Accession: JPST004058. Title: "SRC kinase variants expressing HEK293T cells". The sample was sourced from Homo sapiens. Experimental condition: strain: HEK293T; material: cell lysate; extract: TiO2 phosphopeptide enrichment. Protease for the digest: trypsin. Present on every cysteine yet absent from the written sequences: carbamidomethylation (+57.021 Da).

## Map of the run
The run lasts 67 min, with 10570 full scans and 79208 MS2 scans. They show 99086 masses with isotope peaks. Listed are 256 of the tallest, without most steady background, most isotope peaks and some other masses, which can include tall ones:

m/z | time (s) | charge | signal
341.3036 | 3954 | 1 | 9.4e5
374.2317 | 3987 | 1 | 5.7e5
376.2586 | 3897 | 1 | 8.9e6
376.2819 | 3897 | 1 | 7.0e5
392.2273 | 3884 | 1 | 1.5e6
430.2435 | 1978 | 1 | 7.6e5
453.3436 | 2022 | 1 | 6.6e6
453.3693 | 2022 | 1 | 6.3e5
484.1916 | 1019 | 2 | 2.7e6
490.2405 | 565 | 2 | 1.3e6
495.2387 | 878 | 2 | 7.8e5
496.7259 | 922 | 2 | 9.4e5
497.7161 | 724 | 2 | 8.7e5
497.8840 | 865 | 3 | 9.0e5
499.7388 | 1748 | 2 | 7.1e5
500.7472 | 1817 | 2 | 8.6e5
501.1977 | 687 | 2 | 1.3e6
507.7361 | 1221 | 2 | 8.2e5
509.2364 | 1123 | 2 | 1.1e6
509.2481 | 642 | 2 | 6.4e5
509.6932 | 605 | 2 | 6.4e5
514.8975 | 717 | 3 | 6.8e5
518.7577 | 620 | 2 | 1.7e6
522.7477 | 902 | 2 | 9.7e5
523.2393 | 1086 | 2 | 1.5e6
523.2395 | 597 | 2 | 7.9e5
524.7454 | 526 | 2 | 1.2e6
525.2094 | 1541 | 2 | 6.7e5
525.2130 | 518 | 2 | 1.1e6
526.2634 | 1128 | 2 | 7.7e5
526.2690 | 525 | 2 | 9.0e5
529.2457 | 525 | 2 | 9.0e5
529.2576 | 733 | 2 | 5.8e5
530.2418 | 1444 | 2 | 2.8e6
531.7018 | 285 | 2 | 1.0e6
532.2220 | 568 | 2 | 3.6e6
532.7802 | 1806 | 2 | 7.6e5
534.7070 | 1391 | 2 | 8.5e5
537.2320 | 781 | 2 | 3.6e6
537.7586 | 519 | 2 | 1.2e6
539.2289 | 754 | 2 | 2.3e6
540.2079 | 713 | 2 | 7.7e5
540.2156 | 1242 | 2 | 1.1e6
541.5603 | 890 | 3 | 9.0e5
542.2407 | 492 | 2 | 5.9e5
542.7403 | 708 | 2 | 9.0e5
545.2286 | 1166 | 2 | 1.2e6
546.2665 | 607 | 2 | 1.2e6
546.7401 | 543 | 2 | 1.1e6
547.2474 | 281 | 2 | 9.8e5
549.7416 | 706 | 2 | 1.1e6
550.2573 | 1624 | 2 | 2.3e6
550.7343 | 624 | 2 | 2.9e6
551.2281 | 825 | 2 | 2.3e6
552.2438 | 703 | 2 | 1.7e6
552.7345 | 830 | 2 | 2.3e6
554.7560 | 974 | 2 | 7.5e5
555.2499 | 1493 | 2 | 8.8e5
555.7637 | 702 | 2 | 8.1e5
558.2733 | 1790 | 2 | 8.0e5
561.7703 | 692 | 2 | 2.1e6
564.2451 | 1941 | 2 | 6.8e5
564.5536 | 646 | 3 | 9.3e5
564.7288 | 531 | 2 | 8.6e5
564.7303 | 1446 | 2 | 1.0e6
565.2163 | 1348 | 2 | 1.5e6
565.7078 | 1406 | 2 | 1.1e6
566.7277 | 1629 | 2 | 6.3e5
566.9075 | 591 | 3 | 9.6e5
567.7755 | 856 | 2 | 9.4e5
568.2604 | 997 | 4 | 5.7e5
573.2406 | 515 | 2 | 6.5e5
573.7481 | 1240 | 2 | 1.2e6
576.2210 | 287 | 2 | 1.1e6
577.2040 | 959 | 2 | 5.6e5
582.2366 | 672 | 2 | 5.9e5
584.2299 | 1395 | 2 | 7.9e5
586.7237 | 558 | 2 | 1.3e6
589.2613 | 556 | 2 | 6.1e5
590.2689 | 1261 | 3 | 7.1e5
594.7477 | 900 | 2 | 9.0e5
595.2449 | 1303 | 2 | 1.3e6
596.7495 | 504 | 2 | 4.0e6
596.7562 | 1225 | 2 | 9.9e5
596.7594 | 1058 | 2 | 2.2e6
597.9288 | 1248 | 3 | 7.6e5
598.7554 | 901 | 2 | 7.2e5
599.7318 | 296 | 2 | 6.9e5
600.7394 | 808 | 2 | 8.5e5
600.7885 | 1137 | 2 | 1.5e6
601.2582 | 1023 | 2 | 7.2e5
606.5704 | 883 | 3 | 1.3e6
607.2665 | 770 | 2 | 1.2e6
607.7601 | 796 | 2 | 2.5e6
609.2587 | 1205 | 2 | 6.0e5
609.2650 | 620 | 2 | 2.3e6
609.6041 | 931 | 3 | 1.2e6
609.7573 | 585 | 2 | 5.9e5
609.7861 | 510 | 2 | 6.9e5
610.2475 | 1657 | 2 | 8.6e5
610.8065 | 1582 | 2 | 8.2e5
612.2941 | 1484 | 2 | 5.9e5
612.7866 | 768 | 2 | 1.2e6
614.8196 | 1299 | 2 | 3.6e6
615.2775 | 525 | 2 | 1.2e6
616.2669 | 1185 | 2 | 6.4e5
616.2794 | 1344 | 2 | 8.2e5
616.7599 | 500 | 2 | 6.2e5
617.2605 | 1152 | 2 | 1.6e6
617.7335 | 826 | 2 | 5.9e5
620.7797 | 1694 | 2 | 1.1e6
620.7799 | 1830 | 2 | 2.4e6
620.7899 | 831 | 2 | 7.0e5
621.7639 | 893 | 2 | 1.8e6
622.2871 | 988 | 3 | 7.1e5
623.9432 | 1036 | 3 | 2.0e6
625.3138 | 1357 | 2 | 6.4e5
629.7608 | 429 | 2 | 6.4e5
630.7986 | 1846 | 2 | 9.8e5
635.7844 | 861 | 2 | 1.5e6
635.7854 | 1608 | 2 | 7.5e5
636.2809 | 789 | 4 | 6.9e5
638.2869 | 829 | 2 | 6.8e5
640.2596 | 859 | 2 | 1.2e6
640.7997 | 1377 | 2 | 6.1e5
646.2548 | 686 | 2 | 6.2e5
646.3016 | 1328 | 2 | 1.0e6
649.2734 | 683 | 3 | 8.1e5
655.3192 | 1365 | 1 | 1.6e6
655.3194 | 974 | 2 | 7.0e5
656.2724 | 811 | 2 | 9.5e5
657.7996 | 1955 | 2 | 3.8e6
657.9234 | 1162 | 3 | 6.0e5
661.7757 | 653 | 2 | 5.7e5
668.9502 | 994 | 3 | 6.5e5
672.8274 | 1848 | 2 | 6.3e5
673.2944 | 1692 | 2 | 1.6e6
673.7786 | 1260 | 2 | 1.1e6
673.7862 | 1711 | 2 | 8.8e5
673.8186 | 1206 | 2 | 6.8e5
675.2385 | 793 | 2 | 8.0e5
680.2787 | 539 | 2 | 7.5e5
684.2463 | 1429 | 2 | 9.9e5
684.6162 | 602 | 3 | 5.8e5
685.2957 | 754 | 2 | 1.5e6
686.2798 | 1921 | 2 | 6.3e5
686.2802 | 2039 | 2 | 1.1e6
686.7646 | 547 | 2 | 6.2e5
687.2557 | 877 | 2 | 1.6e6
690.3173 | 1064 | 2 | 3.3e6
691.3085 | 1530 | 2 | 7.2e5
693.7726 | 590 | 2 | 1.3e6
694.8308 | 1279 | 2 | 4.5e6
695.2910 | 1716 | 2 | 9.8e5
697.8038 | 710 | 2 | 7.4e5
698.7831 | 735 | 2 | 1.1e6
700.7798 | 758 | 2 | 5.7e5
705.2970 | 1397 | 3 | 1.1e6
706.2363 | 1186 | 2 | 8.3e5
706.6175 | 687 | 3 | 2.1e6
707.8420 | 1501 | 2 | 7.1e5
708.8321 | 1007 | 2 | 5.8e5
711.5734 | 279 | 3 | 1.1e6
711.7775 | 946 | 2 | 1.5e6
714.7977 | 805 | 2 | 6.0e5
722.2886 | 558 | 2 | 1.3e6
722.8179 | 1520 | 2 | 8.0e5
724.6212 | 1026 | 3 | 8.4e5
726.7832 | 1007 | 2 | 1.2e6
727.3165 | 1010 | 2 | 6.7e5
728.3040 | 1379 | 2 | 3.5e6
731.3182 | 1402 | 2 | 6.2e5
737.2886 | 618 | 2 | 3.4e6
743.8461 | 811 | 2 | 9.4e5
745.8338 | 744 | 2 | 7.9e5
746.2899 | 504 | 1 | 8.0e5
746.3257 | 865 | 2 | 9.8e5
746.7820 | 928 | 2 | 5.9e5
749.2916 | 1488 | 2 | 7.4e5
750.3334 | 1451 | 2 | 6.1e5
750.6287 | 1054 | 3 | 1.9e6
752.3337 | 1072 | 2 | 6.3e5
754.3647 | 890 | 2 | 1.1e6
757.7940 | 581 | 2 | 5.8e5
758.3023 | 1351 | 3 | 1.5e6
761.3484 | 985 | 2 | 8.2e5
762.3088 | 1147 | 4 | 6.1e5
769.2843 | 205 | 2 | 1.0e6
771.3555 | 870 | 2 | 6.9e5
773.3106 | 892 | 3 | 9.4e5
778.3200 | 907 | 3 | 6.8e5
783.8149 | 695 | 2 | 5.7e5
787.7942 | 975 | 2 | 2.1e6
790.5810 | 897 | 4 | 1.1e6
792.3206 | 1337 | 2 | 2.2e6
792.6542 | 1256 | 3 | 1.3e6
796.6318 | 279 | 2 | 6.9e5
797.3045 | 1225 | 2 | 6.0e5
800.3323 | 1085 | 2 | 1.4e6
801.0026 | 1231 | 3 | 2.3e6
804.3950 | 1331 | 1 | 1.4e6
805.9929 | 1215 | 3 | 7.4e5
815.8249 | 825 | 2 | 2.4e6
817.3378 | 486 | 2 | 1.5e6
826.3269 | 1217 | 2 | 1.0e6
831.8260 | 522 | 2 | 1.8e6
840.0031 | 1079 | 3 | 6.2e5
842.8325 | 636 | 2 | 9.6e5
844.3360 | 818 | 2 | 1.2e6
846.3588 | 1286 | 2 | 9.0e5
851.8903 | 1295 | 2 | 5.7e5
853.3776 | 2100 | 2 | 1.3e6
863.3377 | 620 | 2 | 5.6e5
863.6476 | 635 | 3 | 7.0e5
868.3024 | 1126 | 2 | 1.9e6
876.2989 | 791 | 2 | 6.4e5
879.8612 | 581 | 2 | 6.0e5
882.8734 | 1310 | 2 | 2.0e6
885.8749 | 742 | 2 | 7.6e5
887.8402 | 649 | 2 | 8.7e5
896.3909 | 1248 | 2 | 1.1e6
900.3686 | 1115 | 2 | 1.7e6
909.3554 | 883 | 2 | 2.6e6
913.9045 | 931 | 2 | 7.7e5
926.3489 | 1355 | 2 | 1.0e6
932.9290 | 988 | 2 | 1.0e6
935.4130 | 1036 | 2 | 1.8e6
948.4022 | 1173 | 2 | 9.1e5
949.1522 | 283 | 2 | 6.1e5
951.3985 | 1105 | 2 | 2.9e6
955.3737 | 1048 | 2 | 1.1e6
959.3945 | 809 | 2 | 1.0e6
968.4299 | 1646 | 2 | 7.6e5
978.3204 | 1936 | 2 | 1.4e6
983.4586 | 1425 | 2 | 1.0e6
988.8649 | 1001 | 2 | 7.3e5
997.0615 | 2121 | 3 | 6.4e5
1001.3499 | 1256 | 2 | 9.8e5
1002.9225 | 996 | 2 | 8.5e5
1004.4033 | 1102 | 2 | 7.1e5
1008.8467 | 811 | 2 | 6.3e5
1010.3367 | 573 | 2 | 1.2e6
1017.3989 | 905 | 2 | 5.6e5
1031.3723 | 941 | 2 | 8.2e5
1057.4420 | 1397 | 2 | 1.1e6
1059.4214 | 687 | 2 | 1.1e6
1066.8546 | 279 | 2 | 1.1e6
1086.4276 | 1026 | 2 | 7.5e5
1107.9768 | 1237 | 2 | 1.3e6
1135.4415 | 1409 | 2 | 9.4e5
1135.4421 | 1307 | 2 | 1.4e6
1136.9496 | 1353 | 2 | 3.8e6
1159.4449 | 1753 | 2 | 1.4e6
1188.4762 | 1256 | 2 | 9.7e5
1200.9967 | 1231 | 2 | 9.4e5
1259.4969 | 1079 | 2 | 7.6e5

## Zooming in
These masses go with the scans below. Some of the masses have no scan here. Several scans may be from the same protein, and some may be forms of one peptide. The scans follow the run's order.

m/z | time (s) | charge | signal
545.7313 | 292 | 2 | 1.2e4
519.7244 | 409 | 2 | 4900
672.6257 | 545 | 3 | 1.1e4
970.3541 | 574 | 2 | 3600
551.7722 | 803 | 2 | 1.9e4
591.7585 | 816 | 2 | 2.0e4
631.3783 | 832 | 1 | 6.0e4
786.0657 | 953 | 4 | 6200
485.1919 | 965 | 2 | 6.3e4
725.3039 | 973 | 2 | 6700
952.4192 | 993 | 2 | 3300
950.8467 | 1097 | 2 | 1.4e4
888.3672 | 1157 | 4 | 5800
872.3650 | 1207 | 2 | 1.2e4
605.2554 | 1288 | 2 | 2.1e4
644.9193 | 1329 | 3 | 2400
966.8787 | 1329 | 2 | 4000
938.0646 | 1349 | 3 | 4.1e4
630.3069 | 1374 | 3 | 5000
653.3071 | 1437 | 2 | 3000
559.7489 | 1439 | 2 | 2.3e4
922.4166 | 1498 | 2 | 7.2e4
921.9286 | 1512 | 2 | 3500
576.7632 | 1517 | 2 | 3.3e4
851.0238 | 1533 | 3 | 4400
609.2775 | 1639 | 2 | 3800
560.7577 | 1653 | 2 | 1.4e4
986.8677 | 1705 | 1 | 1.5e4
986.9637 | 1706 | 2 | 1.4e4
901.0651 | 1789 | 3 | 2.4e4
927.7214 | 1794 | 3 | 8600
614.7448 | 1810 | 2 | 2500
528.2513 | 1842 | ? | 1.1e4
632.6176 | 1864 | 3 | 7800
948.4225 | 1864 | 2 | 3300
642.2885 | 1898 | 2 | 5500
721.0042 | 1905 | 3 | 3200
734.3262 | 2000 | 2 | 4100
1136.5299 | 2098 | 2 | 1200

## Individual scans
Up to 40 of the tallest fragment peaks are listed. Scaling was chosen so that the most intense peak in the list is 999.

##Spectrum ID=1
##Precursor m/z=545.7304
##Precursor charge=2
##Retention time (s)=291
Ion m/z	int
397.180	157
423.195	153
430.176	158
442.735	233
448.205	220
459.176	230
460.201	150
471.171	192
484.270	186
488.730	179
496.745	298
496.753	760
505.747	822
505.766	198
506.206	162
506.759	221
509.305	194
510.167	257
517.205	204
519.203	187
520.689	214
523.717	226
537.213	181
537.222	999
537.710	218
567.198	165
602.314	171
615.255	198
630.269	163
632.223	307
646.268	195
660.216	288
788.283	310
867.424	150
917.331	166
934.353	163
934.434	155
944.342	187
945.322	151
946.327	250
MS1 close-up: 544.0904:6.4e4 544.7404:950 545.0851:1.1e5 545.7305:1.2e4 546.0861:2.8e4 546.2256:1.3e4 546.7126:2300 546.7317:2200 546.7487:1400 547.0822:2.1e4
Annotation:
| m/z | ion |
|---|---|
| 934.353 | y6 |
| 660.216 | b4 |
| 788.283 | b5 +Q |
| 917.331 | y6-NH3 |
| 632.223 | a4 |
| 496.745 | prec-H3PO4^2 |
| 537.213 | prec-NH3^2 |
| 537.710 | prec-NH3^2+i |
Top candidate: RMY[+79.9663]EQQR
How sure: 0.50
Protein: Charged multivesicular body protein 5 (CHMP5, Q9NZZ3), if the peptide is right

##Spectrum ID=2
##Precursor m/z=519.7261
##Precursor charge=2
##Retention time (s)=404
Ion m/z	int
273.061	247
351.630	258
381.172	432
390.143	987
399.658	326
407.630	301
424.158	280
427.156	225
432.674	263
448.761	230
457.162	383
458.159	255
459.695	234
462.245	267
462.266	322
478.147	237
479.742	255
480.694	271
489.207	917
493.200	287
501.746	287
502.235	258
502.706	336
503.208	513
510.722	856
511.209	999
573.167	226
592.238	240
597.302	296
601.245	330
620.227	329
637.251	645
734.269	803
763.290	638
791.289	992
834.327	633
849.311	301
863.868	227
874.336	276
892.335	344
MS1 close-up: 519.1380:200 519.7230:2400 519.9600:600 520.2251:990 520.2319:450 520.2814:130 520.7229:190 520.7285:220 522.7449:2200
Annotation:
| m/z | ion |
|---|---|
| 457.162 | b3 +RGY[+79.9663] |
| 620.227 | b4 +Y |
| 734.269 | b5 +N |
| 791.289 | b6 +G |
| 892.335 | b7 +T |
| 432.674 | y7-H2O^2 |
| 874.336 | b7-H2O |
| 763.290 | a6 |
| 510.722 | prec-H2O^2 |
| 511.209 | prec-NH3^2 |
Top candidate: RGY[+79.9663]YNGTK
How sure: 0.90
Protein: Peptidyl-prolyl cis-trans isomerase-like 1 (PPIL1, Q9Y3C6)

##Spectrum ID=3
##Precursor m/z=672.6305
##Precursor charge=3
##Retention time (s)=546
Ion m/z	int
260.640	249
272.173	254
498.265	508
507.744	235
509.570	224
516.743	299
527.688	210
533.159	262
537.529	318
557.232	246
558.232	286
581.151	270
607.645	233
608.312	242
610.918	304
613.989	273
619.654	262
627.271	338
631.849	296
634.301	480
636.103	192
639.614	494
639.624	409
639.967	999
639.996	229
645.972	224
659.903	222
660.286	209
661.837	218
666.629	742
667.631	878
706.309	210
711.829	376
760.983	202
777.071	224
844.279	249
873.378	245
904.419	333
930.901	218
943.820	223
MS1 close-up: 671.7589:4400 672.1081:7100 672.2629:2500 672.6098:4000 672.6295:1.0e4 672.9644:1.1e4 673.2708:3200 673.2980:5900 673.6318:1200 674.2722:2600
Annotation:
| m/z | ion |
|---|---|
| 272.173 | y2 +PR |
| 498.265 | y4 +PE |
| 904.419 | y7 +PKT[+79.9663] |
| 930.901 | y15-H2O^2 |
| 507.744 | b9-H3PO4^2 |
| 660.286 | b11-H2O^2 |
| 639.967 | prec-H3PO4^3 |
| 666.629 | prec-H2O^3 |
Top candidate: HTTENKPHS[+79.9663]PKT[+79.9663]PEPR
How sure: 0.50
Protein: Mismatch repair endonuclease PMS2 (PMS2, P54278) (or a close relative), if the peptide is right

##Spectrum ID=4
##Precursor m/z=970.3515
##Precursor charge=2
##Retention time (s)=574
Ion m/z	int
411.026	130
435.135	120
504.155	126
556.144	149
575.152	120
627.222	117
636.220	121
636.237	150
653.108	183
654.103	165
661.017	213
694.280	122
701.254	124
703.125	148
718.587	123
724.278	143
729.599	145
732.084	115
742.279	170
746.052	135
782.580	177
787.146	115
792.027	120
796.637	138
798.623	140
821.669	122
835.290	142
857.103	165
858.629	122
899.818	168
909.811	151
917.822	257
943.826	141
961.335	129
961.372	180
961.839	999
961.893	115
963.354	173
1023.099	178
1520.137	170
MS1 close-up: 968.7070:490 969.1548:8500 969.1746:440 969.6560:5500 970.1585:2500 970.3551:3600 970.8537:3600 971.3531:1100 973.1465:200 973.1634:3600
Annotation:
| m/z | ion |
|---|---|
| 636.220 | y6 |
| 917.822 | b17^2 |
| 504.155 | y5-H2O |
| 627.222 | b6-H2O |
| 701.254 | b13-NH3^2 |
| 961.335 | prec-H2O^2 |
| 961.839 | prec-NH3^2 |
Top candidate: EAEEGEDDRDSANGEDDS
How sure: 0.60
Protein: Heterogeneous nuclear ribonucleoproteins C1/C2 (HNRNPC, P07910), if the peptide is right

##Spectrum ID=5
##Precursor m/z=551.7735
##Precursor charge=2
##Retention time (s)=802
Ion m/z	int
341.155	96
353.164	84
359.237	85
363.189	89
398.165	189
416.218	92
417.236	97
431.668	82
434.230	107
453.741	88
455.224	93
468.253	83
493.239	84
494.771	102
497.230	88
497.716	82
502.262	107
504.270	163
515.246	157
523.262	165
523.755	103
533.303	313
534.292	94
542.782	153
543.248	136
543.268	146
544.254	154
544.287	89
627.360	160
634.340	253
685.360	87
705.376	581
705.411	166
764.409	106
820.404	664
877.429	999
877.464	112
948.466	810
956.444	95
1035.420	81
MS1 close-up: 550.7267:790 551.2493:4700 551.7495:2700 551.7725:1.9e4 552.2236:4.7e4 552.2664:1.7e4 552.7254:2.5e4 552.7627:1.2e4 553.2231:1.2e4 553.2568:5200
Annotation:
| m/z | ion |
|---|---|
| 363.189 | y3 +SEK |
| 434.230 | y4 +A |
| 533.303 | y5 +V |
| 634.340 | y6 +T |
| 705.376 | y7 +A |
| 820.404 | y8 +D |
| 877.429 | y9 +G |
| 948.466 | y10 +A |
| 523.262 | y11^2 +P |
| 398.165 | b5 |
| 956.444 | b11 |
| 416.218 | y4-H2O |
| 543.268 | prec-NH3^2 |
Top candidate: GPAGDATVASEK
How sure: 0.99
Protein: Neutral amino acid transporter B(0) (SLC1A5, Q15758)

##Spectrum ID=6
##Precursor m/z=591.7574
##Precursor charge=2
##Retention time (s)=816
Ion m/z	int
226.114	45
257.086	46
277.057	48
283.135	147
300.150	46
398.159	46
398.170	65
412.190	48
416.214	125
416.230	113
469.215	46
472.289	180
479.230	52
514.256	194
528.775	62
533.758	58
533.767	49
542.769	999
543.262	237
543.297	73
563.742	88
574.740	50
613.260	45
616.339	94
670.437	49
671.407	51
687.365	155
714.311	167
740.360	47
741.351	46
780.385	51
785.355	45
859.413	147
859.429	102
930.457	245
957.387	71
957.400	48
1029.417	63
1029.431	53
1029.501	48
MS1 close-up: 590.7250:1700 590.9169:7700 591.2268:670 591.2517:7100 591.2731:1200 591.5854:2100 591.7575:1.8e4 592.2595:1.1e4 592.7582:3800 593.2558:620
Relative to scan 5, this peptide measures about 79.97 Da heavier. The peaks in common include scan 5's b5. Shifted by that mass: that scan's y5 to 613.260, y6 to 714.311, y7 to 785.355, y9 to 957.387.
Annotation:
| m/z | ion |
|---|---|
| 613.260 | y5 |
| 714.311 | y6 +T |
| 785.355 | y7 +A |
| 957.387 | y9 +GD |
| 226.114 | b3 +GPA |
| 283.135 | b4 +G |
| 398.170 | b5 +D |
| 740.360 | b9 |
| 416.214 | y4-H3PO4 |
| 616.339 | y6-H3PO4 |
| 687.365 | y7-H3PO4 |
| 859.413 | y9-H3PO4 |
| 930.457 | y10-H3PO4 |
| 514.256 | y11-H3PO4^2 |
| 542.769 | prec-H3PO4^2 |
Top candidate: GPAGDATVAS[+79.9663]EK
How sure: 0.99
Protein: Neutral amino acid transporter B(0) (SLC1A5, Q15758)

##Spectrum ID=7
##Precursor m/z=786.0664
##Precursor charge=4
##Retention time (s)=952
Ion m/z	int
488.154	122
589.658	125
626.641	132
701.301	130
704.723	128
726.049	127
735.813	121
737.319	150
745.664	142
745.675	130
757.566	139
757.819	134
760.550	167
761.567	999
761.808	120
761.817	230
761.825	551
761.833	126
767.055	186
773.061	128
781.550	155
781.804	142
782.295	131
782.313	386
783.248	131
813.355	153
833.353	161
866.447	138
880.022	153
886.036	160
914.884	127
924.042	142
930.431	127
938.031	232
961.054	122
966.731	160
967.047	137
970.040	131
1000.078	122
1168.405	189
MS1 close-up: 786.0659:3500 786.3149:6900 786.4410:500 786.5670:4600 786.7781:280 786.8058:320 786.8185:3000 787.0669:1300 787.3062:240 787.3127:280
Annotation:
| m/z | ion |
|---|---|
| 966.731 | y24^3 |
| 488.154 | b4 |
| 1168.405 | b11-H3PO4 |
| 761.567 | prec-H3PO4^4 |
| 781.550 | prec-H2O^4 |
| 781.804 | prec-NH3^4 |
| 761.817 | prec-H3PO4^4+i |
| 761.825 | prec-H3PO4^4+i |
Top candidate: NEEDEGHSNSS[+79.9663]PRHS[+79.9663]EAATAQREEWK
How sure: 0.15
Other candidates: NEEDEGHS[+79.9663]NSS[+79.9663]PRHSEAATAQREEWK 0.10; NEEDEGHSNSS[+79.9663]PRHSEAAT[+79.9663]AQREEWK 0.10; NEEDEGHSNS[+79.9663]S[+79.9663]PRHSEAATAQREEWK 0.05
Localization is not certain.
Protein: Heterogeneous nuclear ribonucleoprotein D0 (HNRNPD, Q14103), if the peptide is right

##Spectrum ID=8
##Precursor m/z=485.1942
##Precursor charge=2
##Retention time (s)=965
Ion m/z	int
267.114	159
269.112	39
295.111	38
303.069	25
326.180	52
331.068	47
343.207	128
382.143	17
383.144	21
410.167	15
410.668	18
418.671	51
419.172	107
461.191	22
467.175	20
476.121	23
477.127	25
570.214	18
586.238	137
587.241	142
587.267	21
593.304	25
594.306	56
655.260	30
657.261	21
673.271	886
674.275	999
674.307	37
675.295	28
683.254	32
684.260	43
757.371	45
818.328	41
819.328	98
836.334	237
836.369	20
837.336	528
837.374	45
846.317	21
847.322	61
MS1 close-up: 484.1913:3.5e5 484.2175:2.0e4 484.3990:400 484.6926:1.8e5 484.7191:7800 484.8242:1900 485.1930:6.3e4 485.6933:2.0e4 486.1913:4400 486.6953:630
Annotation:
| m/z | ion |
|---|---|
| 343.207 | y3 +PAR |
| 586.238 | y4 +Y[+79.9663] |
| 673.271 | y5 +S |
| 836.334 | y6 +Y |
| 418.671 | y6^2 |
| 295.111 | b2 +MY |
| 382.143 | b3 +S |
| 326.180 | y3-NH3 |
| 655.260 | y5-H2O |
| 818.328 | y6-H2O |
| 267.114 | a2 |
| 331.068 | internal-SY[+79.9663] |
| 419.172 | y6^2+i |
| 587.241 | y4+i |
| 674.275 | y5+i |
| 819.328 | y6-H2O+i |
| 837.336 | y6+i |
Top candidate: MYSY[+79.9663]PAR at M+2
How sure: 0.75
Protein: Heterogeneous nuclear ribonucleoproteins C1/C2 (HNRNPC, P07910), if the peptide is right

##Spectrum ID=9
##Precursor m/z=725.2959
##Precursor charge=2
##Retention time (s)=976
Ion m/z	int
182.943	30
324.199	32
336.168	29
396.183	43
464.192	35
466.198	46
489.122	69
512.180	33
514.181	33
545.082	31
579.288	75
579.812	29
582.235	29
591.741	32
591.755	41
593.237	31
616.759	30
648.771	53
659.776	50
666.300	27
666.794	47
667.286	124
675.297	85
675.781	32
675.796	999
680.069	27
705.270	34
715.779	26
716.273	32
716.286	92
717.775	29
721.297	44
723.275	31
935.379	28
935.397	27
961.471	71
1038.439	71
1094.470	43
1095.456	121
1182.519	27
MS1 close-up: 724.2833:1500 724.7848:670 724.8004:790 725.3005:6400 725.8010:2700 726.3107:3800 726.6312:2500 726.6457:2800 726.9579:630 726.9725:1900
Annotation:
| m/z | ion |
|---|---|
| 961.471 | y9 |
| 659.776 | y11^2 +NY[+79.9663] |
| 489.122 | b3 +MNY[+79.9663] |
| 716.286 | prec-H2O^2 |
Top candidate: MNY[+79.9663]SGDQGQTIR
How sure: 0.60
Protein: E3 ubiquitin-protein ligase UBR4 (UBR4, Q5T4S7), if the peptide is right

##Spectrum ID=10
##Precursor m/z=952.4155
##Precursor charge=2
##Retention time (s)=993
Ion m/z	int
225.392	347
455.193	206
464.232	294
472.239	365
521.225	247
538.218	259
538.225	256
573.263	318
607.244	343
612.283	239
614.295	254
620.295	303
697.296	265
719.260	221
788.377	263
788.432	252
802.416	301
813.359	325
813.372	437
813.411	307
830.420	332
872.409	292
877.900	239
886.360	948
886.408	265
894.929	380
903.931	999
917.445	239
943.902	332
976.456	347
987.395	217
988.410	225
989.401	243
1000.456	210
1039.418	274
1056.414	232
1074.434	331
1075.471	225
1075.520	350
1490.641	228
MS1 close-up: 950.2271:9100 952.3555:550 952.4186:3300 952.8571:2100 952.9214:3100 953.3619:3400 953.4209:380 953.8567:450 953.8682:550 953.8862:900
Annotation:
| m/z | ion |
|---|---|
| 464.232 | y4 |
| 886.360 | y8 |
| 987.395 | y9 +T |
| 1074.434 | y10 +S |
| 573.263 | b5 |
| 917.445 | b9 |
| 620.295 | y6-H3PO4 |
| 788.377 | y8-H3PO4 |
| 976.456 | y10-H3PO4 |
| 1056.414 | y10-H2O |
| 1075.520 | y11-H3PO4 |
| 455.193 | b4-NH3 |
| 813.372 | b8-NH3 |
| 1000.456 | b10-H2O |
| 943.902 | prec-NH3^2 |
Top candidate: QNQTTSAVSTPASS[+79.9663]ETSK
How sure: 0.35
Other candidates: QNQTTSAVSTPASSETS[+79.9663]K 0.30; QNQTTSAVSTPAS[+79.9663]SETSK 0.15; QNQTTSAVSTPASSET[+79.9663]SK 0.05
Localization is not certain.
Protein: E3 SUMO-protein ligase RanBP2 (RANBP2, P49792)

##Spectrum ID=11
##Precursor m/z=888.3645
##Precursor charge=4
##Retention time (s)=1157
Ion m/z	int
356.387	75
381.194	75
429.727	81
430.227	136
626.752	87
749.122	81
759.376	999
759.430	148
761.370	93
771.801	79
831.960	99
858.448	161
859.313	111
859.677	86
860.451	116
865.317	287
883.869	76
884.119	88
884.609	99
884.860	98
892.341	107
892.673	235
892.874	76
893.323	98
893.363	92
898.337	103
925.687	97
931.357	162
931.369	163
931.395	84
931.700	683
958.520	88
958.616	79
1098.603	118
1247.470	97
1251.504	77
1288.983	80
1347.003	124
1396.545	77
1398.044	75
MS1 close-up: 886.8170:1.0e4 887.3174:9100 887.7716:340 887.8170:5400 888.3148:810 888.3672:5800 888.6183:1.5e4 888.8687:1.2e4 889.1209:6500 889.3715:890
Annotation: nothing assigned
Top candidate: no confident match

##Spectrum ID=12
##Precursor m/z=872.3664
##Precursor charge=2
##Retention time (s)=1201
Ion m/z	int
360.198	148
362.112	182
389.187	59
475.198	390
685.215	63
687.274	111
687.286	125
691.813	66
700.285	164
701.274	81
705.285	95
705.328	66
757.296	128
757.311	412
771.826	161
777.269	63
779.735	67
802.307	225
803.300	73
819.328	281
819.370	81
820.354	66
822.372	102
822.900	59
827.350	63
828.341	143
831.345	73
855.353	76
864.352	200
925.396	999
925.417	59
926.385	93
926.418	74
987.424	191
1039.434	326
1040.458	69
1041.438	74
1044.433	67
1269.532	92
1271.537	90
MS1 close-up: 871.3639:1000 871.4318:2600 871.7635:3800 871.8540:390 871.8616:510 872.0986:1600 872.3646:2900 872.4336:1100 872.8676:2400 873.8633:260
Annotation:
| m/z | ion |
|---|---|
| 360.198 | y3 +GQR |
| 700.285 | y5 +PY[+79.9663] |
| 757.296 | y6 +G |
| 828.341 | y7 +A |
| 925.396 | y8 +P |
| 1039.434 | y9 +N |
| 1269.532 | y11 +TE |
| 691.813 | y12^2 +I |
| 771.826 | y13^2 +C |
| 362.112 | b3 +SNC |
| 475.198 | b4 +I |
| 705.285 | b6 +TE |
| 819.328 | b7 +N |
| 987.424 | b9 +PA |
| 1044.433 | b10 +G |
| 687.274 | b6-H2O |
| 802.307 | b7-NH3 |
Top candidate: SNCITENPAGPY[+79.9663]GQR
How sure: 0.99
Protein: Mitogen-activated protein kinase kinase kinase 15 (MAP3K15, Q6ZN16)

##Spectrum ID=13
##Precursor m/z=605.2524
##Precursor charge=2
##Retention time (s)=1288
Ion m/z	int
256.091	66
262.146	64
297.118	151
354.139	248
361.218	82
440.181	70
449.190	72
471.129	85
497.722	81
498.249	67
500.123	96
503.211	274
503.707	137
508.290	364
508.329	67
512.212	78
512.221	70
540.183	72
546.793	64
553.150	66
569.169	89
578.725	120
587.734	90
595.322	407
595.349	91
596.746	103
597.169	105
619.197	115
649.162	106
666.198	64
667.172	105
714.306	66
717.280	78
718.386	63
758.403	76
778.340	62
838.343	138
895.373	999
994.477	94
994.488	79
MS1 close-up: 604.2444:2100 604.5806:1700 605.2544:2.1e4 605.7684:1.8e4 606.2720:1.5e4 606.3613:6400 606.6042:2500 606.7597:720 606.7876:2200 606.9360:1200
Annotation:
| m/z | ion |
|---|---|
| 262.146 | y2 +SR |
| 361.218 | y3 +V |
| 508.290 | y4 +F |
| 595.322 | y5 +S |
| 838.343 | y6 +Y[+79.9663] |
| 895.373 | y7 +G |
| 512.221 | y8^2 +Q |
| 503.211 | y8-H2O^2 |
| 503.707 | y8-NH3^2 |
| 297.118 | b3-H2O |
| 354.139 | b4-H2O |
| 597.169 | b5-H2O |
| 596.746 | prec-NH3^2 |
Top candidate: EGQGY[+79.9663]SFVSR
How sure: 0.99
Protein: MAGUK p55 subfamily member 2 (MPP2, Q14168)

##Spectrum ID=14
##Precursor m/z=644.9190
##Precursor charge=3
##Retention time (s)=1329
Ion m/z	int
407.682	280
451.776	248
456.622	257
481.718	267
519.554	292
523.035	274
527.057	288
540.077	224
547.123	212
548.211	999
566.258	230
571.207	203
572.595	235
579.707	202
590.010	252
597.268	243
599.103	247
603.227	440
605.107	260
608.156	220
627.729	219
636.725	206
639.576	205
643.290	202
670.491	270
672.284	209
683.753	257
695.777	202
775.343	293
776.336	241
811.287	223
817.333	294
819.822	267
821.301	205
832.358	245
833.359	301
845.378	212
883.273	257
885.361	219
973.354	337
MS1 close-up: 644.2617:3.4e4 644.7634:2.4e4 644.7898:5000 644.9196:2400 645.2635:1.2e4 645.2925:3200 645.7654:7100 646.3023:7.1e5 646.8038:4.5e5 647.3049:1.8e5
Annotation:
| m/z | ion |
|---|---|
| 548.211 | y4 |
| 775.343 | y6 +NL |
| 832.358 | y7 +G |
| 885.361 | y14^2 |
| 579.707 | b9^2 |
| 636.725 | b10^2 +N |
| 643.290 | y5-H2O |
| 407.682 | y7-H2O^2 |
| 627.729 | b10-H2O^2 |
Top candidate: YLEHGEY[+79.9663]EGNLY[+79.9663]GTK
How sure: 0.85
Protein: Protein PALS2 (PALS2, Q9NZW5)

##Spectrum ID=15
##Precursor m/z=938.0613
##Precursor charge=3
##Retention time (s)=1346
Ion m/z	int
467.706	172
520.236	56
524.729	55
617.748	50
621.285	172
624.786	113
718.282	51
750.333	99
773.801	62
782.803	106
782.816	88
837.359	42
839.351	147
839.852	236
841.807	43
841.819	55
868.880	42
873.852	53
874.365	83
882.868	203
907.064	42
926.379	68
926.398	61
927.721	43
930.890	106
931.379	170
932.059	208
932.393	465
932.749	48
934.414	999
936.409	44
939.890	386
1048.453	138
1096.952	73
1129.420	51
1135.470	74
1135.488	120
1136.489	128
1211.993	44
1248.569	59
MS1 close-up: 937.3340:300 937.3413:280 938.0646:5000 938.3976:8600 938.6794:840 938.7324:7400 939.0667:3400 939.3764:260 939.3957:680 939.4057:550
Annotation:
| m/z | ion |
|---|---|
| 520.236 | y4 |
| 621.285 | y5 +T |
| 750.333 | y6 +E |
| 837.359 | y7 +S |
| 934.414 | y8 +P |
| 467.706 | y8^2 |
| 1048.453 | y9 +N |
| 524.729 | y9^2 |
| 1135.488 | y10 +S |
| 1248.569 | y11 +L |
| 624.786 | y11^2 |
| 868.880 | y16^2 |
| 617.748 | b11^2 |
| 718.282 | b13^2 +NS |
| 782.803 | b14^2 +E |
| 839.351 | b15^2 +L |
| 882.868 | b16^2 +S |
| 939.890 | b17^2 +N |
| 773.801 | b14-H2O^2 |
| 873.852 | b16-H2O^2 |
| 874.365 | b16-NH3^2 |
| 930.890 | b17-H2O^2 |
| 931.379 | b17-NH3^2 |
| 932.059 | prec-H2O^3 |
| 932.393 | prec-NH3^3 |
| 839.852 | b15^2+i |
| 1136.489 | y10+i |
Top candidate: RGPNYTSGY[+79.9663]GTNSELSNPSETESER
How sure: 0.50
Other candidates: RGPNY[+79.9663]TSGYGTNSELSNPSETESER 0.40
Localization is not certain.
Protein: RNA-binding protein FXR1 (FXR1, P51114)

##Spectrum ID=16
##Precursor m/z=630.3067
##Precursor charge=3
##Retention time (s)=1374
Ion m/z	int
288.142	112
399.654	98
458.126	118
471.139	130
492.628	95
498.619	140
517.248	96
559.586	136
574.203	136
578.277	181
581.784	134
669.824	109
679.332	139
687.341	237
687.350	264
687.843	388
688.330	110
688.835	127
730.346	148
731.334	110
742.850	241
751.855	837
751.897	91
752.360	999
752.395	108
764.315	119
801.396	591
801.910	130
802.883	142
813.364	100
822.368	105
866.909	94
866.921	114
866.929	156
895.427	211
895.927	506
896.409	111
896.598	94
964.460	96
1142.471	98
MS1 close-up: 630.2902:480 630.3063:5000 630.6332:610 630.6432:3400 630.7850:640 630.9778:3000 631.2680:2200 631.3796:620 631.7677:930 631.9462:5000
Annotation:
| m/z | ion |
|---|---|
| 687.341 | y12^2 |
| 751.855 | y13^2 +E |
| 801.396 | y14^2 +V |
| 866.909 | y15^2 +M |
| 578.277 | y15^3 |
| 895.427 | y16^2 +G |
| 288.142 | b3 +VGM |
| 731.334 | b7 |
| 822.368 | b15^2 |
| 742.850 | y13-H2O^2 |
| 813.364 | b15-H2O^2 |
| 687.843 | y12^2+i |
| 752.360 | y13^2+i |
Top candidate: VGMVETNSQDRPVDDVK
How sure: 0.90
Protein: Peptidyl-prolyl cis-trans isomerase-like 1 (PPIL1, Q9Y3C6)

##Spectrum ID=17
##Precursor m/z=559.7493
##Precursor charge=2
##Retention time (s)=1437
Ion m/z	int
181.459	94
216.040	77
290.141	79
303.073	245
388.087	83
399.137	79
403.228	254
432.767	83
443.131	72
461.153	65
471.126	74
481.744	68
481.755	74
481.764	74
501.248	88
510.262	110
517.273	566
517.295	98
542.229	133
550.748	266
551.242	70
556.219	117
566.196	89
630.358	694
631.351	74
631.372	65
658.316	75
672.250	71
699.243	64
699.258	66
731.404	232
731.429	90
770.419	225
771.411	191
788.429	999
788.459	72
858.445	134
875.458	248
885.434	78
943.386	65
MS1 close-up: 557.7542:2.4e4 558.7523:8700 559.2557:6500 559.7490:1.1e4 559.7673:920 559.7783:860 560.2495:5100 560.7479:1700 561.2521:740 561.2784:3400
Annotation:
| m/z | ion |
|---|---|
| 290.141 | y2 +DR |
| 403.228 | y3 +L |
| 517.273 | y4 +N |
| 630.358 | y5 +L |
| 731.404 | y6 +T |
| 788.429 | y7 +G |
| 875.458 | y8 +S |
| 388.087 | b3 +Y[+79.9663]SG |
| 770.419 | y7-H2O |
| 771.411 | y7-NH3 |
| 858.445 | y8-NH3 |
| 471.126 | b4-H2O |
| 699.243 | b6-NH3 |
| 216.040 | a1 |
| 303.073 | a2 |
| 550.748 | prec-H2O^2 |
| 551.242 | prec-NH3^2 |
Top candidate: Y[+79.9663]SGTLNLDR
How sure: 0.99
Protein: Fatty acid synthase (FASN, P49327)

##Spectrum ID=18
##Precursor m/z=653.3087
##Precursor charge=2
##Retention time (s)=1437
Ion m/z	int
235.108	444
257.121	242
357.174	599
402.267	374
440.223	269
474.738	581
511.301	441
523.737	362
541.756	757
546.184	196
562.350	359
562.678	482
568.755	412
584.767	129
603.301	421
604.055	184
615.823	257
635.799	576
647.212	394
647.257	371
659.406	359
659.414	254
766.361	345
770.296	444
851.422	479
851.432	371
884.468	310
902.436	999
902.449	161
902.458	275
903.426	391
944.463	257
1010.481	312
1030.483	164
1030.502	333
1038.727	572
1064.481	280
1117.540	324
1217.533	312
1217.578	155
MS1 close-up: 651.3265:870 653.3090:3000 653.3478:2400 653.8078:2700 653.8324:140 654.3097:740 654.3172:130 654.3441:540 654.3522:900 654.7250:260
Annotation:
| m/z | ion |
|---|---|
| 402.267 | y4 |
| 659.406 | y7 +VAS |
| 902.436 | y8 +Y[+79.9663] |
| 1030.502 | y9 +Q |
| 1117.540 | y10 +S |
| 647.212 | b5 |
Top candidate: TSSQY[+79.9663]VASAIAK
How sure: 0.90
Protein: Protein cordon-bleu (COBL, O75128)

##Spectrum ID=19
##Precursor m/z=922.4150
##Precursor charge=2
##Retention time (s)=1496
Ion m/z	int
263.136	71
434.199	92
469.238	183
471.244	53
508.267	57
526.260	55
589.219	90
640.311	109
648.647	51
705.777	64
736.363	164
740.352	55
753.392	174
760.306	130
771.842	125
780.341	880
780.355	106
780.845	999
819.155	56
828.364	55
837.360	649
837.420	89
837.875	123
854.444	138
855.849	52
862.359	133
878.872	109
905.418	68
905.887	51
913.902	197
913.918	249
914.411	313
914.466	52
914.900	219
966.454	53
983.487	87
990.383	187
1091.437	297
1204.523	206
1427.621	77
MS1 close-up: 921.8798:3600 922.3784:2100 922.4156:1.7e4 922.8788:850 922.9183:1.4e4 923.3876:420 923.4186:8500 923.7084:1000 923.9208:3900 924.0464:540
Annotation:
| m/z | ion |
|---|---|
| 760.306 | y5 |
| 990.383 | y7 +ET |
| 1091.437 | y8 +T |
| 1204.523 | y9 +L |
| 780.341 | y13^2 |
| 837.360 | y14^2 +N |
| 469.238 | b5 |
| 526.260 | b6 +G |
| 640.311 | b7 +N |
| 753.392 | b8 +L |
| 854.444 | b9 +T |
| 983.487 | b10 +E |
| 771.842 | y13-NH3^2 |
| 828.364 | y14-H2O^2 |
| 736.363 | b8-NH3 |
| 837.420 | b9-NH3 |
| 966.454 | b10-NH3 |
| 913.902 | prec-NH3^2 |
| 780.845 | y13^2+i |
| 914.411 | prec-NH3^2+i |
Top candidate: VANPSGNLTETY[+79.9663]VQDR
How sure: 0.99
Protein: Filamin-A (FLNA, P21333)

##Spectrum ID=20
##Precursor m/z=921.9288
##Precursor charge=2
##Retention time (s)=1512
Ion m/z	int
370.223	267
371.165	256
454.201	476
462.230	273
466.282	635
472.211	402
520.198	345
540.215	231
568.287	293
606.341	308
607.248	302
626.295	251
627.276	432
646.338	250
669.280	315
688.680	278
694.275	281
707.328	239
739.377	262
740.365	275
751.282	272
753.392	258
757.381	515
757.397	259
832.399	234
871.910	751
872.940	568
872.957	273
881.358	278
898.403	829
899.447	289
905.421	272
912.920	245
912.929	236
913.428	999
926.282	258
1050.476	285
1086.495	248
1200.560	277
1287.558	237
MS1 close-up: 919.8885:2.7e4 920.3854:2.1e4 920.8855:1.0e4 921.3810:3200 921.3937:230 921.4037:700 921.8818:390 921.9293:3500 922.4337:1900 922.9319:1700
Annotation:
| m/z | ion |
|---|---|
| 898.403 | y8 |
| 371.165 | b3 +QNQ |
| 472.211 | b4 +T |
| 757.381 | b7 +TAI |
| 881.358 | y8-NH3 |
| 454.201 | b4-H2O |
| 626.295 | b6-H2O |
| 627.276 | b6-NH3 |
| 739.377 | b7-H2O |
| 740.365 | b7-NH3 |
| 872.940 | prec-H3PO4^2 |
| 912.920 | prec-H2O^2 |
| 913.428 | prec-NH3^2 |
Top candidate: QNQTTAISTPASSEIS[+79.9663]K
How sure: 0.30
Other candidates: QNQTTAISTPASS[+79.9663]EISK 0.30; QNQTTAISTPAS[+79.9663]SEISK 0.20
Localization is not certain.
Protein: E3 SUMO-protein ligase RanBP2 (RANBP2, P49792)

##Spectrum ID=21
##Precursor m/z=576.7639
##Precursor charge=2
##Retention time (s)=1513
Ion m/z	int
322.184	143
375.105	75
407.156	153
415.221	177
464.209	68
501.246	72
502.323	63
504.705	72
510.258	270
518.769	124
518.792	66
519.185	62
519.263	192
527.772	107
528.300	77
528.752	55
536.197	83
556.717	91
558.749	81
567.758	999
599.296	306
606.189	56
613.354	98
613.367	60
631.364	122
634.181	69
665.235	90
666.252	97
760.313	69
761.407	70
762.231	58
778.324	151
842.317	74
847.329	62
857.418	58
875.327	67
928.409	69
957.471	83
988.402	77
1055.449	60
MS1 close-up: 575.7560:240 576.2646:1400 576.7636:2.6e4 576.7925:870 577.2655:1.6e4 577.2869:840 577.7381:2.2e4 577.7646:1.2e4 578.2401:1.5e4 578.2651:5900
Annotation:
| m/z | ion |
|---|---|
| 502.323 | y4 |
| 631.364 | y5 +E |
| 464.209 | y7^2 +S[+79.9663]E |
| 613.354 | y5-H2O |
| 415.221 | y7-H3PO4^2 |
| 375.105 | b3-H2O |
| 634.181 | b5-NH3 |
| 762.231 | b6-H2O |
| 875.327 | b7-H2O |
| 988.402 | b8-H2O |
| 527.772 | prec-H3PO4^2 |
| 567.758 | prec-H2O^2 |
Top candidate: QPS[+79.9663]EEEIIK
How sure: 0.85
Protein: Astrocytic phosphoprotein PEA-15 (PEA15, Q15121)

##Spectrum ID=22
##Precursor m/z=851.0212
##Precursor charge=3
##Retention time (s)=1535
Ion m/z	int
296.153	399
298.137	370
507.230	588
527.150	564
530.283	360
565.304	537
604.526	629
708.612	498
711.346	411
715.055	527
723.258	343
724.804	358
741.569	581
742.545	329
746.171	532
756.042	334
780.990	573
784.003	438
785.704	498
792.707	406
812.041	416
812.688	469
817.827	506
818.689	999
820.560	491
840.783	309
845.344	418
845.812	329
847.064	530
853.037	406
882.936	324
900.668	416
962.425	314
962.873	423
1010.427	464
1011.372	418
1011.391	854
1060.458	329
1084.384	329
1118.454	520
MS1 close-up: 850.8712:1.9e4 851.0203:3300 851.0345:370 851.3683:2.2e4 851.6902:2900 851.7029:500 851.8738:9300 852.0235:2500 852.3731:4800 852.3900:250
Annotation:
| m/z | ion |
|---|---|
| 1010.427 | y8 |
| 962.873 | y15^2 |
| 1011.391 | y16^2 +P |
| 1118.454 | y18^2 +IT |
| 530.283 | b5 |
| 962.425 | b16^2 |
| 298.137 | b3-H2O |
| 845.344 | prec-NH3^3 |
Top candidate: DSLITPHVS[+79.9663]RSST[+79.9663]PRES[+79.9663]PCGK
How sure: 0.20
Other candidates: DSLITPHVSRSS[+79.9663]T[+79.9663]PRES[+79.9663]PCGK 0.15; DSLITPHVSRS[+79.9663]ST[+79.9663]PRES[+79.9663]PCGK 0.15; DSLITPHVS[+79.9663]RS[+79.9663]STPRES[+79.9663]PCGK 0.10
Localization is not certain.
Protein: E3 SUMO-protein ligase RanBP2 (RANBP2, P49792) (or a close relative), if the peptide is right

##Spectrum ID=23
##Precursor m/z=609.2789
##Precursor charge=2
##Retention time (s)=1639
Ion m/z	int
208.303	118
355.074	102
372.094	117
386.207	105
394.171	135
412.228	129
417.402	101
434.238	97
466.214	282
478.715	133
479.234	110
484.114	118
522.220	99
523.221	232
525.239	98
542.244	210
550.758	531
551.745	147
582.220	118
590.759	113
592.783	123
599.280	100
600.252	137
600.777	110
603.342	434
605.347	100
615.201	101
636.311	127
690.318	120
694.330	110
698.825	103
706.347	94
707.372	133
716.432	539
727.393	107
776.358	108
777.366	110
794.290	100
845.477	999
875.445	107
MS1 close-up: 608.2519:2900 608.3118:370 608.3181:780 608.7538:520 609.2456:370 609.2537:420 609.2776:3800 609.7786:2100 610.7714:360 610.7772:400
Annotation: nothing assigned
Top candidate: no confident match

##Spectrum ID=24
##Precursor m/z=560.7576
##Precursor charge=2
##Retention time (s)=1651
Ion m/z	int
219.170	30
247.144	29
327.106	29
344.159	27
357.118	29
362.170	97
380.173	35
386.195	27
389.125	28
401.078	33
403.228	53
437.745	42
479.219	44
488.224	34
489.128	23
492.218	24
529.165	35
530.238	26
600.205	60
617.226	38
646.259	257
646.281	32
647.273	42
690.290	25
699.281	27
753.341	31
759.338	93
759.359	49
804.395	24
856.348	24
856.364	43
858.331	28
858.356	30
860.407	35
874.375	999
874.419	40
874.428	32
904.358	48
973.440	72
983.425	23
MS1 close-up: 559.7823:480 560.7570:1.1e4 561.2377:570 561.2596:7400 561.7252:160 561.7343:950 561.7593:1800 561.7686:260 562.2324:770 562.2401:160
Annotation:
| m/z | ion |
|---|---|
| 403.228 | y4 |
| 646.259 | y5 +Y[+79.9663] |
| 759.338 | y6 +L |
| 380.173 | y6^2 |
| 874.375 | y7 +D |
| 973.440 | y8 +V |
| 247.144 | b2 +FV |
| 362.170 | b3 +D |
| 856.364 | y7-H2O |
| 344.159 | b3-H2O |
| 357.118 | internal-LY[+79.9663] |
| 529.165 | internal-DLY[+79.9663]G |
Top candidate: FVDLY[+79.9663]GAQK
How sure: 0.99
Protein: Trifunctional enzyme subunit alpha, mitochondrial (HADHA, P40939)

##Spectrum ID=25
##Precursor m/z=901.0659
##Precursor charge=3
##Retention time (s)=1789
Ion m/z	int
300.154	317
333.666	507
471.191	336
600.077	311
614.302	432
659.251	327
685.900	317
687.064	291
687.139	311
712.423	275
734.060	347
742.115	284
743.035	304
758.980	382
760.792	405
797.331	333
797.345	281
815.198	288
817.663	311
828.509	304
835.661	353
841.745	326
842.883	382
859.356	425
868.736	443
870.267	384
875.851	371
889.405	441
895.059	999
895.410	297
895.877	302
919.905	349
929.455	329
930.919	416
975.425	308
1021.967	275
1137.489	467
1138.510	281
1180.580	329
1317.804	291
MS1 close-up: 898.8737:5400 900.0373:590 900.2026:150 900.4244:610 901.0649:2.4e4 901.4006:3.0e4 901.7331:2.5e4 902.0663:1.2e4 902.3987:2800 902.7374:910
Annotation:
| m/z | ion |
|---|---|
| 333.666 | y5^2 |
| 1021.967 | y19^2 |
| 659.251 | b6 |
| 919.905 | y17-H2O^2 |
| 929.455 | y18-H3PO4^2 |
| 895.059 | prec-H2O^3 |
Top candidate: EDALDDSVSSSSVHAS[+79.9663]PLASS[+79.9663]PVRK
How sure: 0.15
Other candidates: EDALDDSVSSSSVHASPLAS[+79.9663]S[+79.9663]PVRK 0.10; EDALDDSVSSSSVHAS[+79.9663]PLAS[+79.9663]SPVRK 0.05
Localization is not certain.
Protein: E3 SUMO-protein ligase RanBP2 (RANBP2, P49792) (or a close relative), if the peptide is right

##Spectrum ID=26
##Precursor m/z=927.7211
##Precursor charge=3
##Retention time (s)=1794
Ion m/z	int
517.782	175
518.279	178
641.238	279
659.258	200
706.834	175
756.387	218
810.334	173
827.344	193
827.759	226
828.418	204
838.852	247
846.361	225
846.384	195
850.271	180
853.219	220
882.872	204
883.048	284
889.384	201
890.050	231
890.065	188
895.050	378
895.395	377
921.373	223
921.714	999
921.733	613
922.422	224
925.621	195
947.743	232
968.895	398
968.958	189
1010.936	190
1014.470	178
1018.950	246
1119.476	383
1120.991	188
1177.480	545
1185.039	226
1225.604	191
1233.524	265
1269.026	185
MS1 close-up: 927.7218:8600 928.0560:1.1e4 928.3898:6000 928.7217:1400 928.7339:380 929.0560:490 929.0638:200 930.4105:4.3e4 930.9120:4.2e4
Annotation: nothing assigned
Top candidate: not identified

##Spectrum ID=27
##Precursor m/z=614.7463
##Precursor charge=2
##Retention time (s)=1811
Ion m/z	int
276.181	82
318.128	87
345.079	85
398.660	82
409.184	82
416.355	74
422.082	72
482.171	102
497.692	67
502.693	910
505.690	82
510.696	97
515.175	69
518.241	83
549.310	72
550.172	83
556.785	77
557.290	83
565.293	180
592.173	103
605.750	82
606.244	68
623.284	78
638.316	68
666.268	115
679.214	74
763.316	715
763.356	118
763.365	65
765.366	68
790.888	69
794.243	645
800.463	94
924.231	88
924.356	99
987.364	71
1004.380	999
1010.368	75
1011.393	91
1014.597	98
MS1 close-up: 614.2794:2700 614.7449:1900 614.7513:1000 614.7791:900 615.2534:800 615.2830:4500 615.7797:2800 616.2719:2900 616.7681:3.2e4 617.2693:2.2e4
Annotation:
| m/z | ion |
|---|---|
| 666.268 | y4 |
| 763.316 | y5 +P |
| 1010.368 | y7 +SC |
| 505.690 | y7^2 |
| 605.750 | prec-H2O^2 |
| 606.244 | prec-NH3^2 |
Top candidate: AFSCPTY[+79.9663]FR
How sure: 0.85
Protein: Zinc finger protein 14 (ZNF14, P17017)

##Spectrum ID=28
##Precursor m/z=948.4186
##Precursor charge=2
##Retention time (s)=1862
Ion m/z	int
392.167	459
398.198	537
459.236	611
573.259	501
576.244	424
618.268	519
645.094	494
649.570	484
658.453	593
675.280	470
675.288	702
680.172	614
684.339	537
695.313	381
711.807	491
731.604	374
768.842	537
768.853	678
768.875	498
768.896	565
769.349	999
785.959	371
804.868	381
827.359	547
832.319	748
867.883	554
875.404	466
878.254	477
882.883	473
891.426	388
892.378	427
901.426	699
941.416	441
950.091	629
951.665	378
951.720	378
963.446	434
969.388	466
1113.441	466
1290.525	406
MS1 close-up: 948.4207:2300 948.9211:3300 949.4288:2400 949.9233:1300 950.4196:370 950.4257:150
Annotation:
| m/z | ion |
|---|---|
| 969.388 | y7 |
| 1113.441 | y9 +GS |
| 768.842 | y13^2 |
| 684.339 | b6 |
| 711.807 | y12-NH3^2 |
| 882.883 | y15-H2O^2 |
Top candidate: IMDPNIVGSEHY[+79.9663]DVAR
How sure: 0.85
Protein: ATP synthase F(1) complex subunit beta, mitochondrial (ATP5F1B, P06576)

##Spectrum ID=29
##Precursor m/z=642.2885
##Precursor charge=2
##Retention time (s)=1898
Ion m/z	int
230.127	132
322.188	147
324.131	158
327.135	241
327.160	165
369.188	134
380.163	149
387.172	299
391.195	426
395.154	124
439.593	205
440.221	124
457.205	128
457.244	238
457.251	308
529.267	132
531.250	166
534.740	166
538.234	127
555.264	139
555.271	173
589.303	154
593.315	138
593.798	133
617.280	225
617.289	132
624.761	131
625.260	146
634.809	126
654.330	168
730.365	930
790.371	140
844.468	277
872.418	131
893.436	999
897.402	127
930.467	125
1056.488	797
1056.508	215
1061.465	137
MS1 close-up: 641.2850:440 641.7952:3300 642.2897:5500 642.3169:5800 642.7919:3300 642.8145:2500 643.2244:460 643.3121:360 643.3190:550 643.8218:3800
Annotation:
| m/z | ion |
|---|---|
| 654.330 | y5 |
| 897.402 | y7 +DQ |
| 387.172 | b3 +WAE |
| 230.127 | a2 |
Top candidate: WAEDQNS[+79.9663]LLK
How sure: 0.60
Protein: E3 SUMO-protein ligase RanBP2 (RANBP2, P49792) (or a close relative), if the peptide is right
Another precursor seems to contribute: NIYYLCAPNR, charge 2, m/z 642.31; its peaks: b3 391.195, y4 457.251, y5 617.280, y6 730.365, y7 893.436, y8 1056.488

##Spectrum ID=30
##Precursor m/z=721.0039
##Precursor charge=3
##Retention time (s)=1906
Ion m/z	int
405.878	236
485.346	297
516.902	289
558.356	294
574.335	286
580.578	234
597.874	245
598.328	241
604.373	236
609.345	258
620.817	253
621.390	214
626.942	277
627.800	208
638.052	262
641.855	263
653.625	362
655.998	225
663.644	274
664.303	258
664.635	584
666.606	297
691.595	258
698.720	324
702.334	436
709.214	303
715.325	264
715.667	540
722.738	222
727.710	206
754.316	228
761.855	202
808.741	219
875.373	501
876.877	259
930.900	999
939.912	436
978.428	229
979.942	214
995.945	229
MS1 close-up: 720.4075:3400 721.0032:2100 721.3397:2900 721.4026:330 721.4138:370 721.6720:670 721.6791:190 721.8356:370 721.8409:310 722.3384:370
Annotation:
| m/z | ion |
|---|---|
| 875.373 | y15^2 |
| 995.945 | y17^2 +LQ |
| 664.303 | y17^3 |
| 930.900 | y16-NH3^2 |
| 715.325 | prec-NH3^3 |
| 664.635 | y17^3+i |
Top candidate: GLLQDDAHPTLVTY[+79.9663]ADHSK
How sure: 0.40
Other candidates: GLLQDDAHPTLVTYADHS[+79.9663]K 0.10; GLLQDDAHPTLVT[+79.9663]YADHSK 0.05
Localization is not certain.
Protein: N(6)-adenosine-methyltransferase catalytic subunit METTL3 (METTL3, Q86U44), if the peptide is right

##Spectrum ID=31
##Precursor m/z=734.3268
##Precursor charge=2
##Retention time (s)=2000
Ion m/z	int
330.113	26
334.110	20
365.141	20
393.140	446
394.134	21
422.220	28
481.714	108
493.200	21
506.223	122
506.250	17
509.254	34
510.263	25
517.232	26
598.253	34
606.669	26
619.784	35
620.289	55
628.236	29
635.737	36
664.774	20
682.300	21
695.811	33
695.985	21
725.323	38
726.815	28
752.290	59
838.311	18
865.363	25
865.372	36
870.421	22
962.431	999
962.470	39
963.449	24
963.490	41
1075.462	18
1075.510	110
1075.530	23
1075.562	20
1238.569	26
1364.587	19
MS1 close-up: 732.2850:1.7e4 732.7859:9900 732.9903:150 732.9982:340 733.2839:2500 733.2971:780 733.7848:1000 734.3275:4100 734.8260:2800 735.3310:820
Annotation:
| m/z | ion |
|---|---|
| 422.220 | y4 |
| 509.254 | y5 +S |
| 752.290 | y6 +Y[+79.9663] |
| 865.372 | y7 +L |
| 962.431 | y8 +P |
| 481.714 | y8^2 |
| 1075.510 | y9 +L |
| 1238.569 | y10 +Y |
| 619.784 | y10^2 |
| 393.140 | b3 +NDY |
| 506.223 | b4 +L |
| 365.141 | a3 |
| 725.323 | prec-H2O^2 |
| 628.236 | internal-PLY[+79.9663]SS |
Top candidate: NDYLPLY[+79.9663]SSSTK
How sure: 0.99
Protein: Zinc finger protein 148 (ZNF148, Q9UQR1)

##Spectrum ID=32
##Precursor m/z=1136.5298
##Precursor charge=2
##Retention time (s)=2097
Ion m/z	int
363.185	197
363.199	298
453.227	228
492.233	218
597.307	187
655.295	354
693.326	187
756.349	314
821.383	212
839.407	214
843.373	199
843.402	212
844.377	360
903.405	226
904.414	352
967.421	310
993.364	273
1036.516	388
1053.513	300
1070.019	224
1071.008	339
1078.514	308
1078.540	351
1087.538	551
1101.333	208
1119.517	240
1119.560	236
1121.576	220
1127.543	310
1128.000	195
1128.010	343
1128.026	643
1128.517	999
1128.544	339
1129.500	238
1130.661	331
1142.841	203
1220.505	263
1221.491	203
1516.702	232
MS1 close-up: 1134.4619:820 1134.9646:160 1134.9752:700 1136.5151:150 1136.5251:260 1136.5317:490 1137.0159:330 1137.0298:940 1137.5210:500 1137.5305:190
Annotation:
| m/z | ion |
|---|---|
| 363.185 | y3 +ESK |
| 492.233 | y4 +E |
| 655.295 | y5 +Y |
| 756.349 | y6 +T |
| 843.373 | y7 +S |
| 1053.513 | y9 +PL |
| 1220.505 | y10 +S[+79.9663] |
| 967.421 | y16^2 |
| 1516.702 | b13 |
| 693.326 | b6-NH3 |
| 821.383 | b7-NH3 |
| 1121.576 | b10-H3PO4 |
| 1087.538 | prec-H3PO4^2 |
| 1128.010 | prec-NH3^2 |
Top candidate: QPLEQNQTIS[+79.9663]PLSTYEESK
How sure: 0.85
Protein: Zinc finger protein 148 (ZNF148, Q9UQR1)

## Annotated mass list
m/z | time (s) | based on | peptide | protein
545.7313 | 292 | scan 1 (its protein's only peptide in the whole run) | RMY[+79.9663]EQQR (only a guess) | CHMP5, if the peptide is right (rests on one peptide)
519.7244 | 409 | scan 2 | RGY[+79.9663]YNGTK | PPIL1
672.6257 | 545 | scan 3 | HTTENKPHS[+79.9663]PKT[+79.9663]PEPR (uncertain) | PMS2 (or a close relative), if the peptide is right
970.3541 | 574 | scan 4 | EAEEGEDDRDSANGEDDS (uncertain) | HNRNPC, if the peptide is right
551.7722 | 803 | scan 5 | GPAGDATVASEK | SLC1A5
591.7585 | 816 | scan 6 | GPAGDATVAS[+79.9663]EK | SLC1A5
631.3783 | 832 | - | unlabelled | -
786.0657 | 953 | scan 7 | NEEDEGHSNSS[+79.9663]PRHS[+79.9663]EAATAQREEWK (only a guess) | HNRNPD, if the peptide is right
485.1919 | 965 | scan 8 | MYSY[+79.9663]PAR at M+2 (uncertain) | HNRNPC, if the peptide is right
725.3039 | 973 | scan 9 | MNY[+79.9663]SGDQGQTIR (uncertain) | UBR4, if the peptide is right
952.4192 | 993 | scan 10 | QNQTTSAVSTPASS[+79.9663]ETSK (site uncertain) | RANBP2
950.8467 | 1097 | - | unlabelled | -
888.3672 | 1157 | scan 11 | unlabelled | -
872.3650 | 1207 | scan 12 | SNCITENPAGPY[+79.9663]GQR | MAP3K15
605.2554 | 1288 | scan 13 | EGQGY[+79.9663]SFVSR | MPP2
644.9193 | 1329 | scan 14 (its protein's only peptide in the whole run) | YLEHGEY[+79.9663]EGNLY[+79.9663]GTK | PALS2 (rests on one peptide)
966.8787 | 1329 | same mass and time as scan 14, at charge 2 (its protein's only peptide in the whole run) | YLEHGEY[+79.9663]EGNLY[+79.9663]GTK | PALS2 (rests on one peptide)
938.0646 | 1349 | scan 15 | RGPNYTSGY[+79.9663]GTNSELSNPSETESER (site uncertain) | FXR1
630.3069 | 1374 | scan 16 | VGMVETNSQDRPVDDVK | PPIL1
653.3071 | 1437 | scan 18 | TSSQY[+79.9663]VASAIAK | COBL
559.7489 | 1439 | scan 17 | Y[+79.9663]SGTLNLDR | FASN
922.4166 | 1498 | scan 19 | VANPSGNLTETY[+79.9663]VQDR | FLNA
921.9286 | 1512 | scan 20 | QNQTTAISTPASSEIS[+79.9663]K (site uncertain) | RANBP2
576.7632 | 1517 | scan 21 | QPS[+79.9663]EEEIIK | PEA15
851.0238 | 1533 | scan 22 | DSLITPHVS[+79.9663]RSST[+79.9663]PRES[+79.9663]PCGK (only a guess) | RANBP2 (or a close relative), if the peptide is right
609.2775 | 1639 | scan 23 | unlabelled | -
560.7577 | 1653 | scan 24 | FVDLY[+79.9663]GAQK | HADHA
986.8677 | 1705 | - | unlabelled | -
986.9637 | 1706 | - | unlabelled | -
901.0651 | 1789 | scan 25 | EDALDDSVSSSSVHAS[+79.9663]PLASS[+79.9663]PVRK (only a guess) | RANBP2 (or a close relative), if the peptide is right
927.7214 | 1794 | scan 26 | unlabelled | -
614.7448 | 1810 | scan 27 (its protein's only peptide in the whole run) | AFSCPTY[+79.9663]FR | ZNF14 (rests on one peptide)
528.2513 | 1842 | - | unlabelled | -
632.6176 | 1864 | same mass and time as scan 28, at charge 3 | IMDPNIVGSEHY[+79.9663]DVAR | ATP5F1B
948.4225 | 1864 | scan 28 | IMDPNIVGSEHY[+79.9663]DVAR | ATP5F1B
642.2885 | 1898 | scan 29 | WAEDQNS[+79.9663]LLK (uncertain) | RANBP2 (or a close relative), if the peptide is right
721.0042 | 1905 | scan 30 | GLLQDDAHPTLVTY[+79.9663]ADHSK (only a guess) | METTL3, if the peptide is right
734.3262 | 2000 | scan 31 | NDYLPLY[+79.9663]SSSTK | ZNF148
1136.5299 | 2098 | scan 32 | QPLEQNQTIS[+79.9663]PLSTYEESK | ZNF148

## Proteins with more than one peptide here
- Scans 2 and 16: 2 peptides of Peptidyl-prolyl cis-trans isomerase-like 1 (PPIL1, Q9Y3C6). These scans cover residues 45-52 and 142-158 of its 166 residues.
- Scans 10 and 20: 2 peptides of E3 SUMO-protein ligase RanBP2 (RANBP2, P49792). These scans cover residues 1635-1652 and 1753-1769 of its 3224 residues. Scans 22, 25 and 29 may belong here too.
- Scans 31 and 32: 2 peptides of Zinc finger protein 148 (ZNF148, Q9UQR1). These scans cover residues 343-354 and 403-421 of its 794 residues.